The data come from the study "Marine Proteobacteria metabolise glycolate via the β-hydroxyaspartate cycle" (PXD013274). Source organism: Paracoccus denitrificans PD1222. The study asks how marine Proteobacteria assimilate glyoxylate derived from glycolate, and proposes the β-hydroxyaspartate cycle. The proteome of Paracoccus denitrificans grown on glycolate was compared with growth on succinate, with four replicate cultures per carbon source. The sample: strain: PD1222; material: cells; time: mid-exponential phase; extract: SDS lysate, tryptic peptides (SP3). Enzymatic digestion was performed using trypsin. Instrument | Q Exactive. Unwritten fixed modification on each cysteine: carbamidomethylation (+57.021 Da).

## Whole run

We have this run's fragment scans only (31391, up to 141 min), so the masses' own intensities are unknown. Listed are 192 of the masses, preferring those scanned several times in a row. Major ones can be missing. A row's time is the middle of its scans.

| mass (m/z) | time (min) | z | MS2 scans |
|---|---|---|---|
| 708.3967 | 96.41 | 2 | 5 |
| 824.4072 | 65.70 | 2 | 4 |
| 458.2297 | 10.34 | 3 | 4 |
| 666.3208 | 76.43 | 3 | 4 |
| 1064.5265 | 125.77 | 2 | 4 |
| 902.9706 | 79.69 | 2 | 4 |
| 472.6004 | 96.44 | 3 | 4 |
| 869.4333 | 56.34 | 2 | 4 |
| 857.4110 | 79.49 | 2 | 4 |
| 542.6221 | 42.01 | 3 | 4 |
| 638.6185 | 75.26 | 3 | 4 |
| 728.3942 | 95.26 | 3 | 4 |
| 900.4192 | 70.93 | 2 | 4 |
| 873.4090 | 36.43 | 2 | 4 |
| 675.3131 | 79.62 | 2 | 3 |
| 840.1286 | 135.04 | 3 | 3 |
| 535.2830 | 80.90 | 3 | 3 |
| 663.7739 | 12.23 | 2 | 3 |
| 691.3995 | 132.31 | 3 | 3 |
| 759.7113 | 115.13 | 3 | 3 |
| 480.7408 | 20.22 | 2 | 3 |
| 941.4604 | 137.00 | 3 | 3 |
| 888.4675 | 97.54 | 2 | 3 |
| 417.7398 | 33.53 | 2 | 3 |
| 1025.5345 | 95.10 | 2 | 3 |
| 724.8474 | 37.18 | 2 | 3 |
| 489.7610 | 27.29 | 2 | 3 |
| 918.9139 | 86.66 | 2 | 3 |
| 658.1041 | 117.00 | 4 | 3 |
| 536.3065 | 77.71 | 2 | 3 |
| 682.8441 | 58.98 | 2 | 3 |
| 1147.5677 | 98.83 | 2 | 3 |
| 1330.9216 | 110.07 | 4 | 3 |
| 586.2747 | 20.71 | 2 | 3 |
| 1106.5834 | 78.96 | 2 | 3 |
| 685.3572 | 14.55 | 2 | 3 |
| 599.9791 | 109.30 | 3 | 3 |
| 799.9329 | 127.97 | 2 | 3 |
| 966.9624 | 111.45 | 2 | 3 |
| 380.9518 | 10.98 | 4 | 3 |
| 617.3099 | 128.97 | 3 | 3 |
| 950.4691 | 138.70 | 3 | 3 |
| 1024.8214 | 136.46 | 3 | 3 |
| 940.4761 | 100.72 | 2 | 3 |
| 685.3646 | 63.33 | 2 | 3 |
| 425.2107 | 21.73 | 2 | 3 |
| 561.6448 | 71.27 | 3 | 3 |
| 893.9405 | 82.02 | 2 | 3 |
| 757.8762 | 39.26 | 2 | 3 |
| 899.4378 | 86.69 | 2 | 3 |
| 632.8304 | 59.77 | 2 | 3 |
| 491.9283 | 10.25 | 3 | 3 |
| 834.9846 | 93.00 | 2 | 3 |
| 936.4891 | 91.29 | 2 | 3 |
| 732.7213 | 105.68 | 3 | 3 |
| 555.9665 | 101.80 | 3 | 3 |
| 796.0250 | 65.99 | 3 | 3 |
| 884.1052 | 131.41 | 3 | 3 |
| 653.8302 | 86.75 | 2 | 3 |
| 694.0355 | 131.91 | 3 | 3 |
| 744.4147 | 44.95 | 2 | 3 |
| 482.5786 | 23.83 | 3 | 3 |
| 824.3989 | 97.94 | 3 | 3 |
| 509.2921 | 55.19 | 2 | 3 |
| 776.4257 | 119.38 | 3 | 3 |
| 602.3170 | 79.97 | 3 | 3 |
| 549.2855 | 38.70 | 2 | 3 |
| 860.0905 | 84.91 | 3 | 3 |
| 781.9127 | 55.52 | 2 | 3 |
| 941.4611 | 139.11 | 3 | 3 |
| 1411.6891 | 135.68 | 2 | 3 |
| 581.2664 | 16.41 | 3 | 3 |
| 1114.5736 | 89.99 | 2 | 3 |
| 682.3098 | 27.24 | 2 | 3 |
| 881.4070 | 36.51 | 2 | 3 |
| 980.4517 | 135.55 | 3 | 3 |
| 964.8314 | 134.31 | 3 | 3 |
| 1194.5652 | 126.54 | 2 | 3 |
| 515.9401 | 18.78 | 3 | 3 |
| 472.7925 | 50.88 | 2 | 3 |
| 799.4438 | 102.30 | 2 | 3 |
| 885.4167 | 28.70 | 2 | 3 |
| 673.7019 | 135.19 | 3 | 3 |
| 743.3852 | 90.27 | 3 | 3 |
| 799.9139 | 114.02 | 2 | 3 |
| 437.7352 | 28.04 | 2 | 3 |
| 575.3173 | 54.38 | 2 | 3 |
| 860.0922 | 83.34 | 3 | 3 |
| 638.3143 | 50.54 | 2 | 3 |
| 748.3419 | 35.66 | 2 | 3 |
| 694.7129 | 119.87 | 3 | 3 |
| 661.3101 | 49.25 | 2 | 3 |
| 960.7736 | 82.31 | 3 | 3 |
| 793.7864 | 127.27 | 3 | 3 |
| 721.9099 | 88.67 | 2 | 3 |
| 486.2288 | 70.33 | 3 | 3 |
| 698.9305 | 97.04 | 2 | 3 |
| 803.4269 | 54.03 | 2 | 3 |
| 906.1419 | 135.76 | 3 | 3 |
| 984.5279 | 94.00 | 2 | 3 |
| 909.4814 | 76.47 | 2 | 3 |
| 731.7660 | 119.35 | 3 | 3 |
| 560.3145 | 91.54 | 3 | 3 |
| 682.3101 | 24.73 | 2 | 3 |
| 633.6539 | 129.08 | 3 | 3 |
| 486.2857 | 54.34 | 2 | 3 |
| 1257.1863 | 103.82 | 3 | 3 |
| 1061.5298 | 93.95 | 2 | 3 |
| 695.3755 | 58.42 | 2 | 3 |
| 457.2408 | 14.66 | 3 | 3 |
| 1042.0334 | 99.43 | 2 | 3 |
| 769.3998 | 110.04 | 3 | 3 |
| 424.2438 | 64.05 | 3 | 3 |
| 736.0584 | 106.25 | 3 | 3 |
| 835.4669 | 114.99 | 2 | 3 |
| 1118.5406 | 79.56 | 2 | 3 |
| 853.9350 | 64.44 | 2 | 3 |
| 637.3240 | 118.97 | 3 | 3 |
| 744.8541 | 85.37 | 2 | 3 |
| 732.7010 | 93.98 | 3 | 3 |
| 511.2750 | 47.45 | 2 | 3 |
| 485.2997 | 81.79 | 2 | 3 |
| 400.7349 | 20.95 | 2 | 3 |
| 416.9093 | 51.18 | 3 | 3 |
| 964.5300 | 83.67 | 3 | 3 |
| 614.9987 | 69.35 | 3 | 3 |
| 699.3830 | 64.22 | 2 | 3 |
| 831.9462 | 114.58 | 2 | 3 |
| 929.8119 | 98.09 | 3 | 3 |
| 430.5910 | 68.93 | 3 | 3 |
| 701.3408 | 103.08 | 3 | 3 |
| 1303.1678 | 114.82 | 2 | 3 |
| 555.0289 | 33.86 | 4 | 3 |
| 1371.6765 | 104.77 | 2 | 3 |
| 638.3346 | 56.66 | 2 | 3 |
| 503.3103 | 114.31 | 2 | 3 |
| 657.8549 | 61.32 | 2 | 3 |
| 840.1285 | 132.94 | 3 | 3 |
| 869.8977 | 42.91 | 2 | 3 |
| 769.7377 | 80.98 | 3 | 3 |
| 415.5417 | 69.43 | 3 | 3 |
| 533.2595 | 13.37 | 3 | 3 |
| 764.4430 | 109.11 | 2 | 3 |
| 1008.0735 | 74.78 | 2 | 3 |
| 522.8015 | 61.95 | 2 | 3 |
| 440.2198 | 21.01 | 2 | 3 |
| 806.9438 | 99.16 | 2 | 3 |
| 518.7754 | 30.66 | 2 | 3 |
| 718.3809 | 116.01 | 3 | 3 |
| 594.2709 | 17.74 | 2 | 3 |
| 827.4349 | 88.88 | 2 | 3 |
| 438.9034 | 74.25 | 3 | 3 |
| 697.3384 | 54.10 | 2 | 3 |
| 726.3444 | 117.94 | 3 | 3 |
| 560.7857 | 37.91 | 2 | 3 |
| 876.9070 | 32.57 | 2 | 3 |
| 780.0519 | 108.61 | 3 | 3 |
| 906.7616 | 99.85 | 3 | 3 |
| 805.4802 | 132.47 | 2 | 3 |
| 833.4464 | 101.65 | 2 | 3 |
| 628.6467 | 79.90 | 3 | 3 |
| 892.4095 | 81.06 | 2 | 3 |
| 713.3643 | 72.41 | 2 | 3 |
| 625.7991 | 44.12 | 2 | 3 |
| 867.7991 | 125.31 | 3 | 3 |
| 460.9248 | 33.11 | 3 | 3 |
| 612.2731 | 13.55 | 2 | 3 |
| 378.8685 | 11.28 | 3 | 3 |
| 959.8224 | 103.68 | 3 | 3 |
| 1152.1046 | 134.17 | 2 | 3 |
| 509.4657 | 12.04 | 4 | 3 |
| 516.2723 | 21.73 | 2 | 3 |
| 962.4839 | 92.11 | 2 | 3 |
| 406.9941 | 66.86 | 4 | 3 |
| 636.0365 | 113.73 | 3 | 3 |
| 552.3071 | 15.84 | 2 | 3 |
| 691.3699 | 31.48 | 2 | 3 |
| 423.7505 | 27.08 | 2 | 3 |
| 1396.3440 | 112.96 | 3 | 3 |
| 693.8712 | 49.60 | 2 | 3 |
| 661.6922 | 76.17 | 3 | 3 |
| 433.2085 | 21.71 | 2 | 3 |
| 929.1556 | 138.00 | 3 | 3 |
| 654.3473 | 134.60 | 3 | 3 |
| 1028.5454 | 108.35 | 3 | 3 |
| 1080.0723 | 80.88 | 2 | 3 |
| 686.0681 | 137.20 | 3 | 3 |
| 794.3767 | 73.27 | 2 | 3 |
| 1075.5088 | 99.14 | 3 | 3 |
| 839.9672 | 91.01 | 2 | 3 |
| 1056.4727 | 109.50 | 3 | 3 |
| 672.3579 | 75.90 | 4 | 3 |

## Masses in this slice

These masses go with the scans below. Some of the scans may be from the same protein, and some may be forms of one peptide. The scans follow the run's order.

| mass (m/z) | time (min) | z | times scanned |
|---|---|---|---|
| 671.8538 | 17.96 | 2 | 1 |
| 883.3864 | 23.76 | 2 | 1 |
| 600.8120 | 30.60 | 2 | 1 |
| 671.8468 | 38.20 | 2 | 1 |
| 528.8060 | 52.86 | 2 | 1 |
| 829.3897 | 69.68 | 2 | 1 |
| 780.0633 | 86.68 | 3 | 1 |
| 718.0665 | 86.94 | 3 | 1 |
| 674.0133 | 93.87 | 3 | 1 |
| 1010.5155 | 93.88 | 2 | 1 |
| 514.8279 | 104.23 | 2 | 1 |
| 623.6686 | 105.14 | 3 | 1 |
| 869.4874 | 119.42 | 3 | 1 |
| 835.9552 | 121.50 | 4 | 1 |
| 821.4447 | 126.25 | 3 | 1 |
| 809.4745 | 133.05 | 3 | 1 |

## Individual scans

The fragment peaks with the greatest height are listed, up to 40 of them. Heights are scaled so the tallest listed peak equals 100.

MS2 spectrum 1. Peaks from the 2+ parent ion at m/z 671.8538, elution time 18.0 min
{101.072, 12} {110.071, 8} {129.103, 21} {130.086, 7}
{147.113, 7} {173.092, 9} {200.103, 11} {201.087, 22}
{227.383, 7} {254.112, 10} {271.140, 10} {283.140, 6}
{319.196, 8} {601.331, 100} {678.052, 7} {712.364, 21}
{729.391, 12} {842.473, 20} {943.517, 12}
Peaks accounted for: y1+ +K at 147.113; y3+ +TA at 319.196; y7+ at 601.331; y8+ +Q at 729.391; y9+ +L at 842.473; y10+ +T at 943.517; b2+ +EA at 201.087; y1-H2O+ at 129.103; y1-NH3+ at 130.086; y8-NH3+ at 712.364; b3-H2O+ at 254.112; a2+ at 173.092; internal AQ at 200.103; internal AAQ at 271.140; internal QPG at 283.140; Imm-Q at 101.072
Peptide call: EAAQTLQPGGATAK [99%]
Source protein: ATP-dependent endonuclease (Pden_1439, A1B1Z6)

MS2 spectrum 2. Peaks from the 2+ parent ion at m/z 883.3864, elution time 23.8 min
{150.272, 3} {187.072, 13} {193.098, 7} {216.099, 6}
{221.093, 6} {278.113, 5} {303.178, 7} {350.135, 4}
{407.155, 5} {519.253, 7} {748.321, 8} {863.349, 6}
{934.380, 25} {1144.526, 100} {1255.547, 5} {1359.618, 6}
Peaks accounted for: y3+ +AGR at 303.178; y5+ +TD at 519.253; y7+ +ND at 748.321; y8+ +D at 863.349; y9+ +A at 934.380; y11+ +PI at 1144.526; y13+ +SQ at 1359.618; b2+ +GY at 221.093; b3+ +G at 278.113; b4+ +E at 407.155; y12-NH3+ at 1255.547; a2+ at 193.098; internal GE at 187.072; internal SQ at 216.099; internal YGE at 350.135
Peptide call: GYGESQPIADNDTDAGR [99%]
Source protein: OmpA/MotB domain protein (Pden_0626, A1AZP4)

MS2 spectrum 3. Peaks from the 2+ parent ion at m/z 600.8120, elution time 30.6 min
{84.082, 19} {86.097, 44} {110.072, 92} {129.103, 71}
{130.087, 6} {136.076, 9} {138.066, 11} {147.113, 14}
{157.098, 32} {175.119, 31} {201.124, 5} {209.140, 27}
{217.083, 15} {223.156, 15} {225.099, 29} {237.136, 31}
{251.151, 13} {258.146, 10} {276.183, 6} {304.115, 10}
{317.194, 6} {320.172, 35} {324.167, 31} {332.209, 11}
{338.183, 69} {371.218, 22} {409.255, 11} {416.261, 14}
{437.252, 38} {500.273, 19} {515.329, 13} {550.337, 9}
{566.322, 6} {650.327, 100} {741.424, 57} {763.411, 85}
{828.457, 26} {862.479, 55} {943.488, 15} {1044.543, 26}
Peaks accounted for: y1+ +R at 175.119; y3+ +AA at 317.194; y4+ +V at 416.261; y5+ +V at 515.329; y7+ +PE at 741.424; y7++ at 371.218; y8+ +S at 828.457; y9+ +D at 943.488; y10+ +T at 1044.543; b2+ +GV at 157.098; b3+ +T at 258.146; a2+ at 129.103; internal TDS at 304.115
Peptide call: GVTDSPEVVAAR [99%]
Source protein: OmpA/MotB domain protein (Pden_0626, A1AZP4)
Probable co-eluting peptide: ISHVLPTYNR, 2+, precursor 600.33. Ions: b2+ at 201.124; b3+ at 338.183; b4+ at 437.252; b5+ at 550.337; y5+ at 650.327; y6+ at 763.411; y7+ at 862.479

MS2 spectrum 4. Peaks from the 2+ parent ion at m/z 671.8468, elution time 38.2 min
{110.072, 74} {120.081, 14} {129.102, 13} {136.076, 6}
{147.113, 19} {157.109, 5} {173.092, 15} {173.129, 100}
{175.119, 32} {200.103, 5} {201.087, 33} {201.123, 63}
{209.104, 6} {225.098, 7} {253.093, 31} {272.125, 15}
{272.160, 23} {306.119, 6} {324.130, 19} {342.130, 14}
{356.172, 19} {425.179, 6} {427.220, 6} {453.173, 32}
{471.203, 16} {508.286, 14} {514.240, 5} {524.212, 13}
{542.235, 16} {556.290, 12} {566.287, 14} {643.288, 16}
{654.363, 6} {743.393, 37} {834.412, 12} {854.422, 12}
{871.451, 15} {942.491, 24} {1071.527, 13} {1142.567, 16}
Peaks accounted for: y1+ +K at 147.113; y7+ at 743.393; y8+ +Q at 871.451; y9+ +A at 942.491; y10+ +E at 1071.527; y11+ +A at 1142.567; b2+ +SI at 201.123; b3+ +A at 272.160; y1-H2O+ at 129.102; y8-NH3+ at 854.422; y8-H2O++ at 427.220; a2+ at 173.129; internal AE-CO at 173.092; internal AQ at 200.103; internal AE at 201.087; internal AEA at 272.125; internal PED at 342.130
Peptide call: SIAEAQAPEDLAK [99%]
Source protein: ATP-dependent endonuclease (Pden_1439, A1B1Z6)

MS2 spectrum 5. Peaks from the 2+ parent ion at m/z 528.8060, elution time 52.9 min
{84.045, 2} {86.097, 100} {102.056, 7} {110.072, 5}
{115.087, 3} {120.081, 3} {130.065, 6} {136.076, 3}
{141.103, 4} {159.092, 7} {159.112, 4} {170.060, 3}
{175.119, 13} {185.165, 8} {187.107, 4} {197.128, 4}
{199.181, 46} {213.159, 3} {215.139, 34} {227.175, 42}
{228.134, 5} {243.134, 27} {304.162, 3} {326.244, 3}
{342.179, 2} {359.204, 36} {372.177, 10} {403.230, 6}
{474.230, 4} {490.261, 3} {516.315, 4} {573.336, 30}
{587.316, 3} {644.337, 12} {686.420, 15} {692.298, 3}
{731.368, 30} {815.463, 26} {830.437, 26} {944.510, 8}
Peaks accounted for: y1+ +R at 175.119; y3+ +PS at 359.204; y4+ +D at 474.230; y5+ +I at 587.316; y6+ +G at 644.337; y7+ +S at 731.368; y8+ +V at 830.437; b2+ +LL at 227.175; b3+ +V at 326.244; y3-NH3+ at 342.179; a2+ at 199.181; internal VS-CO at 159.112; internal LV-CO at 185.165; internal VS at 187.107; internal LV at 213.159; Imm-L/I at 86.097
Peptide call: LLVSGIDPSR [99%]
Source protein: OmpA/MotB domain protein (Pden_0626, A1AZP4)

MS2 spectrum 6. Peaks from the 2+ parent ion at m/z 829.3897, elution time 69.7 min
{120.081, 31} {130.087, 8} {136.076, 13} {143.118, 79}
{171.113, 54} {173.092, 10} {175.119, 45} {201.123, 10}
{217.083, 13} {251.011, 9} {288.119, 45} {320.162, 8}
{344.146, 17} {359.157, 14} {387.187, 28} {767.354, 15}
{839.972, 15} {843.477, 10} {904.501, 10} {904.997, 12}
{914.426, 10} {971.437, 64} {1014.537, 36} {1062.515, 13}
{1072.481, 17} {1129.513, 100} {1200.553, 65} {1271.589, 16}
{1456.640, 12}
Peaks accounted for: y1+ +R at 175.119; y6+ at 767.354; y7+ +F at 914.426; y8+ +G at 971.437; y9+ +T at 1072.481; y10+ +G at 1129.513; y11+ +A at 1200.553; y12+ +A at 1271.589; b2+ +AV at 171.113; b4+ +TD at 387.187; a2+ at 143.118; internal VT at 201.123; internal TD at 217.083; internal TDA at 288.119; internal TDAA at 359.157; Imm-F at 120.081
Peptide call: AVTDAAGTGFSCLMTR [99%]
Source protein: ATP-dependent endonuclease (Pden_1439, A1B1Z6)

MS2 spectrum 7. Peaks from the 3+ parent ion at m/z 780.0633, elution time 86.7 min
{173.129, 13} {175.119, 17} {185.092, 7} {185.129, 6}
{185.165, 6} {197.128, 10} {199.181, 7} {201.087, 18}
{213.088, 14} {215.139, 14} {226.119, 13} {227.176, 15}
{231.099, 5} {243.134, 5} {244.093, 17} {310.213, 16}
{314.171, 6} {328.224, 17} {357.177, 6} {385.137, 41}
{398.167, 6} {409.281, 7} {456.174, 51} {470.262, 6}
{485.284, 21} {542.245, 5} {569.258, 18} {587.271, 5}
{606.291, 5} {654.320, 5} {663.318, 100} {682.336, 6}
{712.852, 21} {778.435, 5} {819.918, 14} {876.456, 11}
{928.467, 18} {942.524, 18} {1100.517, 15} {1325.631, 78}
Peaks accounted for: y1+ +R at 175.119; y7+ at 928.467; y9+ +GD at 1100.517; y11+ +PQ at 1325.631; y11++ at 663.318; y12++ +V at 712.852; y14++ +LT at 819.918; y15++ +L at 876.456; b2+ +ET at 231.099; b6+ at 587.271; y9-NH3++ at 542.245; b2-H2O+ at 213.088; b4-H2O+ at 385.137; b5-H2O+ at 456.174; b6-H2O+ at 569.258; b7-H2O+ at 682.336; internal AL at 185.129; internal VP at 197.128; internal LL-CO at 199.181; internal LT at 215.139; internal PQ at 226.119; internal LL at 227.176; internal LE at 243.134; internal GDA at 244.093; internal LLT-H2O at 310.213; internal LLT at 328.224; internal GDAL at 357.177; internal PQGD at 398.167
Peptide call: ETGDALLLTVPQGDHTLCLER [90%]
Source protein: Transcriptional regulator, IclR family (Pden_4818, A1BBI5)

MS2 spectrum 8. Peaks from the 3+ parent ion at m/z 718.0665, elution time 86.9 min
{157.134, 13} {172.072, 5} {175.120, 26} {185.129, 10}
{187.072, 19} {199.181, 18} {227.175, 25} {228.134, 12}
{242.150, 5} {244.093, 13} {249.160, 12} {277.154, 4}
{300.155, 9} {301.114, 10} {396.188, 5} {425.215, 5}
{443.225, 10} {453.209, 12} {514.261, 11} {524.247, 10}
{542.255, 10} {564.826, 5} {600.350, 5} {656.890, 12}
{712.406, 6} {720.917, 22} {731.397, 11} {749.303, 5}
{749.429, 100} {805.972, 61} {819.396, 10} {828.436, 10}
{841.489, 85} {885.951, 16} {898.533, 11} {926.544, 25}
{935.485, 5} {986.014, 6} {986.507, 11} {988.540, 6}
Peaks accounted for: y1+ +R at 175.120; y11++ at 564.826; y12++ +A at 600.350; y13++ +L at 656.890; y14++ +Q at 720.917; y15++ +G at 749.429; y16++ +L at 805.972; y17++ +A at 841.489; y19++ +GL at 926.544; b3+ +GGG at 172.072; b4+ +E at 301.114; b7+ +GLA at 542.255; y4-NH3++ at 228.134; y6-NH3+ at 712.406; b6-H2O+ at 453.209; b7-H2O+ at 524.247; b11-H2O+ at 935.485; a7+ at 514.261; internal LA-CO at 157.134; internal LA at 185.129; internal GE at 187.072; internal QL at 242.150; internal GGE at 244.093; internal EGL at 300.155
Peptide call: GGGEGLALGQLAAASGLTRPTVR [90%]
Source protein: Transcriptional regulator, IclR family (Pden_4818, A1BBI5)

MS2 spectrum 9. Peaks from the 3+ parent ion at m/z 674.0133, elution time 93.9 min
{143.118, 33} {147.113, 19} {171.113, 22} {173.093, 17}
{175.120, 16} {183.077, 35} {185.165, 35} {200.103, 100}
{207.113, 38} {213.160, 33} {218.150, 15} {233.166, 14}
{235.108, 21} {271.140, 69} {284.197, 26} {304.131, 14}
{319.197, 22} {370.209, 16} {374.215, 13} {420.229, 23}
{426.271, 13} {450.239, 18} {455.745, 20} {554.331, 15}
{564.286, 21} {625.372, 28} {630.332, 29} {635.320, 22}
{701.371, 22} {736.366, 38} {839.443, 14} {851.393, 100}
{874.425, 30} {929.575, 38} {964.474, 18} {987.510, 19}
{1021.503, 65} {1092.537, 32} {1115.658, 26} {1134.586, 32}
Peaks accounted for: y1+ +K at 147.113; y2+ +A at 218.150; y3+ +T at 319.197; y4+ +M at 450.239; y5+ +N at 564.286; y6+ +A at 635.320; y7+ +T at 736.366; y8+ +D at 851.393; y9+ +I at 964.474; y10+ +G at 1021.503; y11+ +A at 1092.537; b2+ +AQ at 200.103; b3+ +A at 271.140; b4+ +V at 370.209; b6+ +LA at 554.331; b7+ +A at 625.372; b2-NH3+ at 183.077; b9-H2O+ at 839.443; internal AV-CO at 143.118; internal AV at 171.113; internal TA at 173.093; internal VL-CO at 185.165; internal VL at 213.160; internal AVL at 284.197; internal AMT at 304.131
Peptide call: AQAVLAAMTAAGIDTANMTAK [99%]
Source protein: OmpA/MotB domain protein (Pden_0626, A1AZP4)

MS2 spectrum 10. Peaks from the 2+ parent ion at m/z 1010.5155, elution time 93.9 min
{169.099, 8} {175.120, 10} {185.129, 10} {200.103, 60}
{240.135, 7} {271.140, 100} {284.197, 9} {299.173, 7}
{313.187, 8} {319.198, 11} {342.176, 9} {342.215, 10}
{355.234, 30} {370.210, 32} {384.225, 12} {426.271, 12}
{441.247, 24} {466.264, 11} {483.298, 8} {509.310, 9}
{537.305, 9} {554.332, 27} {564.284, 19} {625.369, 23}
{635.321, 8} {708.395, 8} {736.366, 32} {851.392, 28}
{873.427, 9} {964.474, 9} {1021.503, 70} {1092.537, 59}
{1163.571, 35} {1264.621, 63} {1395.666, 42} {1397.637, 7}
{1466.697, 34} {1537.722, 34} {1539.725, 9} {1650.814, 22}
Same neutral mass as scan 9, in a different charge state and at about the same time. Recurring here: scan 9's y3+, y5+, y6+, y7+, y8+, y9+, y10+ and y11+.
Peaks accounted for: y3+ +TAK at 319.198; y5+ +NM at 564.284; y6+ +A at 635.321; y7+ +T at 736.366; y8+ +D at 851.392; y9+ +I at 964.474; y10+ +G at 1021.503; y11+ +A at 1092.537; y12+ +A at 1163.571; y13+ +T at 1264.621; y14+ +M at 1395.666; y15+ +A at 1466.697; y16+ +A at 1537.722; y17+ +L at 1650.814; b2+ +AQ at 200.103; b3+ +A at 271.140; b4+ +V at 370.210; b5+ +L at 483.298; b6+ +A at 554.332; b7+ +A at 625.369; b5-NH3+ at 466.264; b6-NH3+ at 537.305; a4+ at 342.215; internal LA at 185.129; internal AVL at 284.197; internal QAV at 299.173; internal AAGI at 313.187; internal AVLA at 355.234
Peptide call: AQAVLAAMTAAGIDTANMTAK [99%]
Source protein: OmpA/MotB domain protein (Pden_0626, A1AZP4)

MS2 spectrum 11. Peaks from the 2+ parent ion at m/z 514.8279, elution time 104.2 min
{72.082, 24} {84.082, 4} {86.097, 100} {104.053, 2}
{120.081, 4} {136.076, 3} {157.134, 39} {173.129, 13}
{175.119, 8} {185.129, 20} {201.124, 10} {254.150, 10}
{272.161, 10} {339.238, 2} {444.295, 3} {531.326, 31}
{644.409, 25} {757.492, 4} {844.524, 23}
Peaks accounted for: y1+ +R at 175.119; y4+ +LVG at 444.295; y5+ +S at 531.326; y6+ +L at 644.409; y7+ +L at 757.492; y8+ +S at 844.524; b2+ +AL at 185.129; b3+ +S at 272.161; b3-H2O+ at 254.150; a2+ at 157.134; internal LS-CO at 173.129; internal LS at 201.124; Imm-V at 72.082; Imm-L/I at 86.097
Peptide call: ALSLLSLVGR [99%]
Source protein: Transcriptional regulator, IclR family (Pden_4818, A1BBI5)

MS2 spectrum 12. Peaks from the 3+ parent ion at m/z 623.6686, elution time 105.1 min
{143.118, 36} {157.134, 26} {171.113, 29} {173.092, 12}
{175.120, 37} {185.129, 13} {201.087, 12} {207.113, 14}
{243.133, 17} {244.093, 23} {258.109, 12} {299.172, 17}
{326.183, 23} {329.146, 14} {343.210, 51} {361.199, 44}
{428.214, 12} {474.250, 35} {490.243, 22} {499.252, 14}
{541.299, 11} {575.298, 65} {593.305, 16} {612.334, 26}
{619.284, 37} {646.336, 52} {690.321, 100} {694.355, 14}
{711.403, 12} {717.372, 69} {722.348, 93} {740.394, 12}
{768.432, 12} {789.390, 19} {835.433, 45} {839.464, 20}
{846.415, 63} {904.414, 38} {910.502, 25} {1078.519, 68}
Peaks accounted for: y1+ +R at 175.120; y3+ +PA at 343.210; y4+ +M at 474.250; y5+ +T at 575.298; y6+ +A at 646.336; y7+ +A at 717.372; y8+ +E at 846.415; b2+ +AV at 171.113; b3+ +Q at 299.172; b4+ +E at 428.214; b5+ +A at 499.252; b6+ +L at 612.334; b7+ +V at 711.403; b8+ +G at 768.432; b9+ +A at 839.464; b10+ +A at 910.502; y3-NH3+ at 326.183; a2+ at 143.118; internal AL-CO at 157.134; internal AT at 173.092; internal AL at 185.129; internal EA at 201.087; internal IE at 243.133; internal QE at 258.109; internal QEA at 329.146
Peptide call: AVQEALVGAAIEAATMPAR [99%]
Source protein: OmpA/MotB domain protein (Pden_0626, A1AZP4)

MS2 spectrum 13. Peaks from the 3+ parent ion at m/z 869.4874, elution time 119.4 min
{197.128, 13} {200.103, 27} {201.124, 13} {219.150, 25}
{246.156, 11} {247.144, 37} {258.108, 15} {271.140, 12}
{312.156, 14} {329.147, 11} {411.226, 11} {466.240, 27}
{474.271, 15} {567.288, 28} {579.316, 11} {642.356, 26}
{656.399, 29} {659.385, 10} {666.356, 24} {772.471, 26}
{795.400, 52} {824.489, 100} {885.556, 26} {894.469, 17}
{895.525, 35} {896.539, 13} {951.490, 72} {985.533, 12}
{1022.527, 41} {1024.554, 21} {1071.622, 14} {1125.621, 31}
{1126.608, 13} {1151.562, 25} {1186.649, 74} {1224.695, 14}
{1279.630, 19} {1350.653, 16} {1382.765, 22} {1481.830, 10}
Peaks accounted for: y6+ at 656.399; y8+ +PA at 824.489; y9+ +A at 895.525; y10+ +E at 1024.554; y11+ +T at 1125.621; y12+ +V at 1224.695; b5+ at 659.385; b6+ +L at 772.471; b7+ +L at 885.556; b9+ +AD at 1071.622; b10+ +D at 1186.649; b11++ +P at 642.356; b12+ +V at 1382.765; b13+ +V at 1481.830; internal PV at 197.128; internal VT at 201.124; internal DPV at 312.156; internal DPVV at 411.226; internal PAPAEL at 579.316
Peptide call: RIEFLLLADDPVVTEAPAPAELVK [99%]
Source protein: OmpA/MotB domain protein (Pden_0626, A1AZP4)
Probable co-eluting peptide: FVINPDVTVAQAAQEAGVEVTGYAR, 3+, precursor 869.11. Ions: y2+ at 246.156; b2+ at 247.144; y4+ at 466.240; b4+ at 474.271; y5+ at 567.288; y6+ at 666.356; y7+ at 795.400; y8+ at 894.469; y9+ at 951.490; b9+ at 985.533; y10+ at 1022.527; y11+ at 1151.562; y12+ at 1279.630

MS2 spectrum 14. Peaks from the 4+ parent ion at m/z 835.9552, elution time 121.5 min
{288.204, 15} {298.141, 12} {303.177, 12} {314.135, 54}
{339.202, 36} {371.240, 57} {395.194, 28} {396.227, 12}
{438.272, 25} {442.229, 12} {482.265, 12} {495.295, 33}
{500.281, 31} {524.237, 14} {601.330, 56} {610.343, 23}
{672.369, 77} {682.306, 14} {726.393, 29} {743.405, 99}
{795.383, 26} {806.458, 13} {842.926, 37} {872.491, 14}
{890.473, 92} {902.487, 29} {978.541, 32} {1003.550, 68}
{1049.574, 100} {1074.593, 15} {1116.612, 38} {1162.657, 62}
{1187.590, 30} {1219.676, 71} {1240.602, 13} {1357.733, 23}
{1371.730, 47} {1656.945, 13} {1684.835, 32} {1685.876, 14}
Peaks accounted for: y3+ +PVR at 371.240; y4+ +E at 500.281; y5+ +T at 601.330; y6+ +A at 672.369; y7+ +A at 743.405; y8+ +F at 890.473; y9+ +L at 1003.550; y10+ +A at 1074.593; y13+ +PEA at 1371.730; y16+ +PTD at 1684.835; y16++ at 842.926; b9+ at 806.458; b11+ +TA at 978.541; b12+ +A at 1049.574; b13+ +I at 1162.657; b14+ +G at 1219.676; b14++ at 610.343; b19+ at 1656.945; b5-H2O+ at 396.227; internal PEA at 298.141; internal PTD at 314.135; internal AIGP at 339.202; internal PALGV at 438.272
Peptide call: VTAAALHAATAAIGPALGVPTDPEAALFAATEPVR [90%]
Source protein: OmpA/MotB domain protein (Pden_0626, A1AZP4)

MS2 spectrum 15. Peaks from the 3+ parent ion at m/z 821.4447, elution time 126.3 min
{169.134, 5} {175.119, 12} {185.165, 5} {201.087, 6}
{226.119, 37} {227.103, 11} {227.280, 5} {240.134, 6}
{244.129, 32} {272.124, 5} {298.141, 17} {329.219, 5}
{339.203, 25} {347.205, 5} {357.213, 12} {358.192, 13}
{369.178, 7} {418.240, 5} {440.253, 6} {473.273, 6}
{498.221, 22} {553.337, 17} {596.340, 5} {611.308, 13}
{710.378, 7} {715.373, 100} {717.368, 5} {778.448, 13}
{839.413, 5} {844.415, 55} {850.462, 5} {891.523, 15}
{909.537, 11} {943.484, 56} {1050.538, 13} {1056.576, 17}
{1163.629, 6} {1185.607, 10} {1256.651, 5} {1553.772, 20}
Peaks accounted for: y1+ +R at 175.119; y3+ +AT at 347.205; y4+ +A at 418.240; y7+ +PAE at 715.373; y7++ at 358.192; y8+ +E at 844.415; y9+ +V at 943.484; y10+ +L at 1056.576; y11+ +E at 1185.607; y12+ +A at 1256.651; y15+ +PEA at 1553.772; b3+ +AAT at 244.129; b4+ +L at 357.213; b7+ +PAA at 596.340; b10+ +SLL at 909.537; b3-H2O+ at 226.119; b4-H2O+ at 339.203; b9-H2O+ at 778.448; b10-H2O+ at 891.523; a4+ at 329.219; internal EA at 201.087; internal PE at 227.103; internal PAA at 240.134; internal EAA at 272.124; internal PEA at 298.141; internal PEAA at 369.178; internal PAASL at 440.253; internal PEAAE at 498.221; internal PAASLL at 553.337; internal PEAAEL at 611.308
Peptide call: AATLPAASLLPEAAELVEPAEAATR [99%]
Source protein: OmpA/MotB domain protein (Pden_0626, A1AZP4)

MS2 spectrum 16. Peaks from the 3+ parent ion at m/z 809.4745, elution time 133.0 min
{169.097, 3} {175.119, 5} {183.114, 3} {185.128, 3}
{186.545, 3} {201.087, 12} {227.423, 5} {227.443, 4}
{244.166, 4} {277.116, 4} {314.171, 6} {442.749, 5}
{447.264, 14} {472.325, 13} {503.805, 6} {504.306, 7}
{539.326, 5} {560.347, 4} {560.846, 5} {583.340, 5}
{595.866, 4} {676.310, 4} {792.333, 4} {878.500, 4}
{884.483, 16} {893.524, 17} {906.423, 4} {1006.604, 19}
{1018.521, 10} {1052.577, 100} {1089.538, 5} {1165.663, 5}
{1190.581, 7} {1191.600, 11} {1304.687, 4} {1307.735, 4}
Peaks accounted for: y1+ +R at 175.119; y4+ +ALL at 472.325; y8+ at 884.483; y8++ at 442.749; y10+ +PA at 1052.577; y11+ +L at 1165.663; y11++ at 583.340; y13+ +AA at 1307.735; b11+ at 893.524; b11++ at 447.264; b12+ +I at 1006.604; b12++ at 503.805; b13++ +L at 560.347; b14++ +A at 595.866; b4-NH3++ at 169.097; internal AL at 185.128; internal EA at 201.087; b12++ isotope at 504.306; b13++ isotope at 560.846
Peptide call: KPAGVGAGALAILAALPAPEADALLR [90%]
Source protein: Transcriptional regulator, IclR family (Pden_4818, A1BBI5)

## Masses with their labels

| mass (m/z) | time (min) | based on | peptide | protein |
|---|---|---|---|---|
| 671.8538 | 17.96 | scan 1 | EAAQTLQPGGATAK | ATP-dependent endonuclease (A1B1Z6) |
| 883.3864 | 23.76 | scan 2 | GYGESQPIADNDTDAGR | OmpA/MotB domain protein (A1AZP4) |
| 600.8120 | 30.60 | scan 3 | GVTDSPEVVAAR | OmpA/MotB domain protein (A1AZP4) |
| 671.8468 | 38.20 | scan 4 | SIAEAQAPEDLAK | ATP-dependent endonuclease (A1B1Z6) |
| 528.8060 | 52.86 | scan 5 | LLVSGIDPSR | OmpA/MotB domain protein (A1AZP4) |
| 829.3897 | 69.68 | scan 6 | AVTDAAGTGFSCLMTR | ATP-dependent endonuclease (A1B1Z6) |
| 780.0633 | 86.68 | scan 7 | ETGDALLLTVPQGDHTLCLER | Transcriptional regulator, IclR family (A1BBI5) |
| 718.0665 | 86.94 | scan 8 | GGGEGLALGQLAAASGLTRPTVR | Transcriptional regulator, IclR family (A1BBI5) |
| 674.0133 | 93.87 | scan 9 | AQAVLAAMTAAGIDTANMTAK | OmpA/MotB domain protein (A1AZP4) |
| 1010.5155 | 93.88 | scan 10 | AQAVLAAMTAAGIDTANMTAK | OmpA/MotB domain protein (A1AZP4) |
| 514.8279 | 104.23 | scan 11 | ALSLLSLVGR | Transcriptional regulator, IclR family (A1BBI5) |
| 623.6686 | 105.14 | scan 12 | AVQEALVGAAIEAATMPAR | OmpA/MotB domain protein (A1AZP4) |
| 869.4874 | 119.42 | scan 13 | RIEFLLLADDPVVTEAPAPAELVK | OmpA/MotB domain protein (A1AZP4) |
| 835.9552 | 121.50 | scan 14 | VTAAALHAATAAIGPALGVPTDPEAALFAATEPVR | OmpA/MotB domain protein (A1AZP4) |
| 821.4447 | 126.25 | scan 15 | AATLPAASLLPEAAELVEPAEAATR | OmpA/MotB domain protein (A1AZP4) |
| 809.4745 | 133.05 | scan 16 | KPAGVGAGALAILAALPAPEADALLR | Transcriptional regulator, IclR family (A1BBI5) |

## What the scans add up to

- Scans 1, 4 and 6: 3 peptides of ATP-dependent endonuclease (Pden_1439, A1B1Z6). These scans cover residues 142-155, 660-675 and 680-692 of its 744 residues.
- Scans 2, 3, 5, 9, 10, 12, 13, 14 and 15: 8 peptides of OmpA/MotB domain protein (Pden_0626, A1AZP4). These scans cover residues 566-603, 608-688 and 707-750 of its 768 residues.
- Scans 7, 8, 11 and 16: 4 peptides of Transcriptional regulator, IclR family (Pden_4818, A1BBI5). These scans cover residues 28-60, 114-134 and 152-177 of its 279 residues.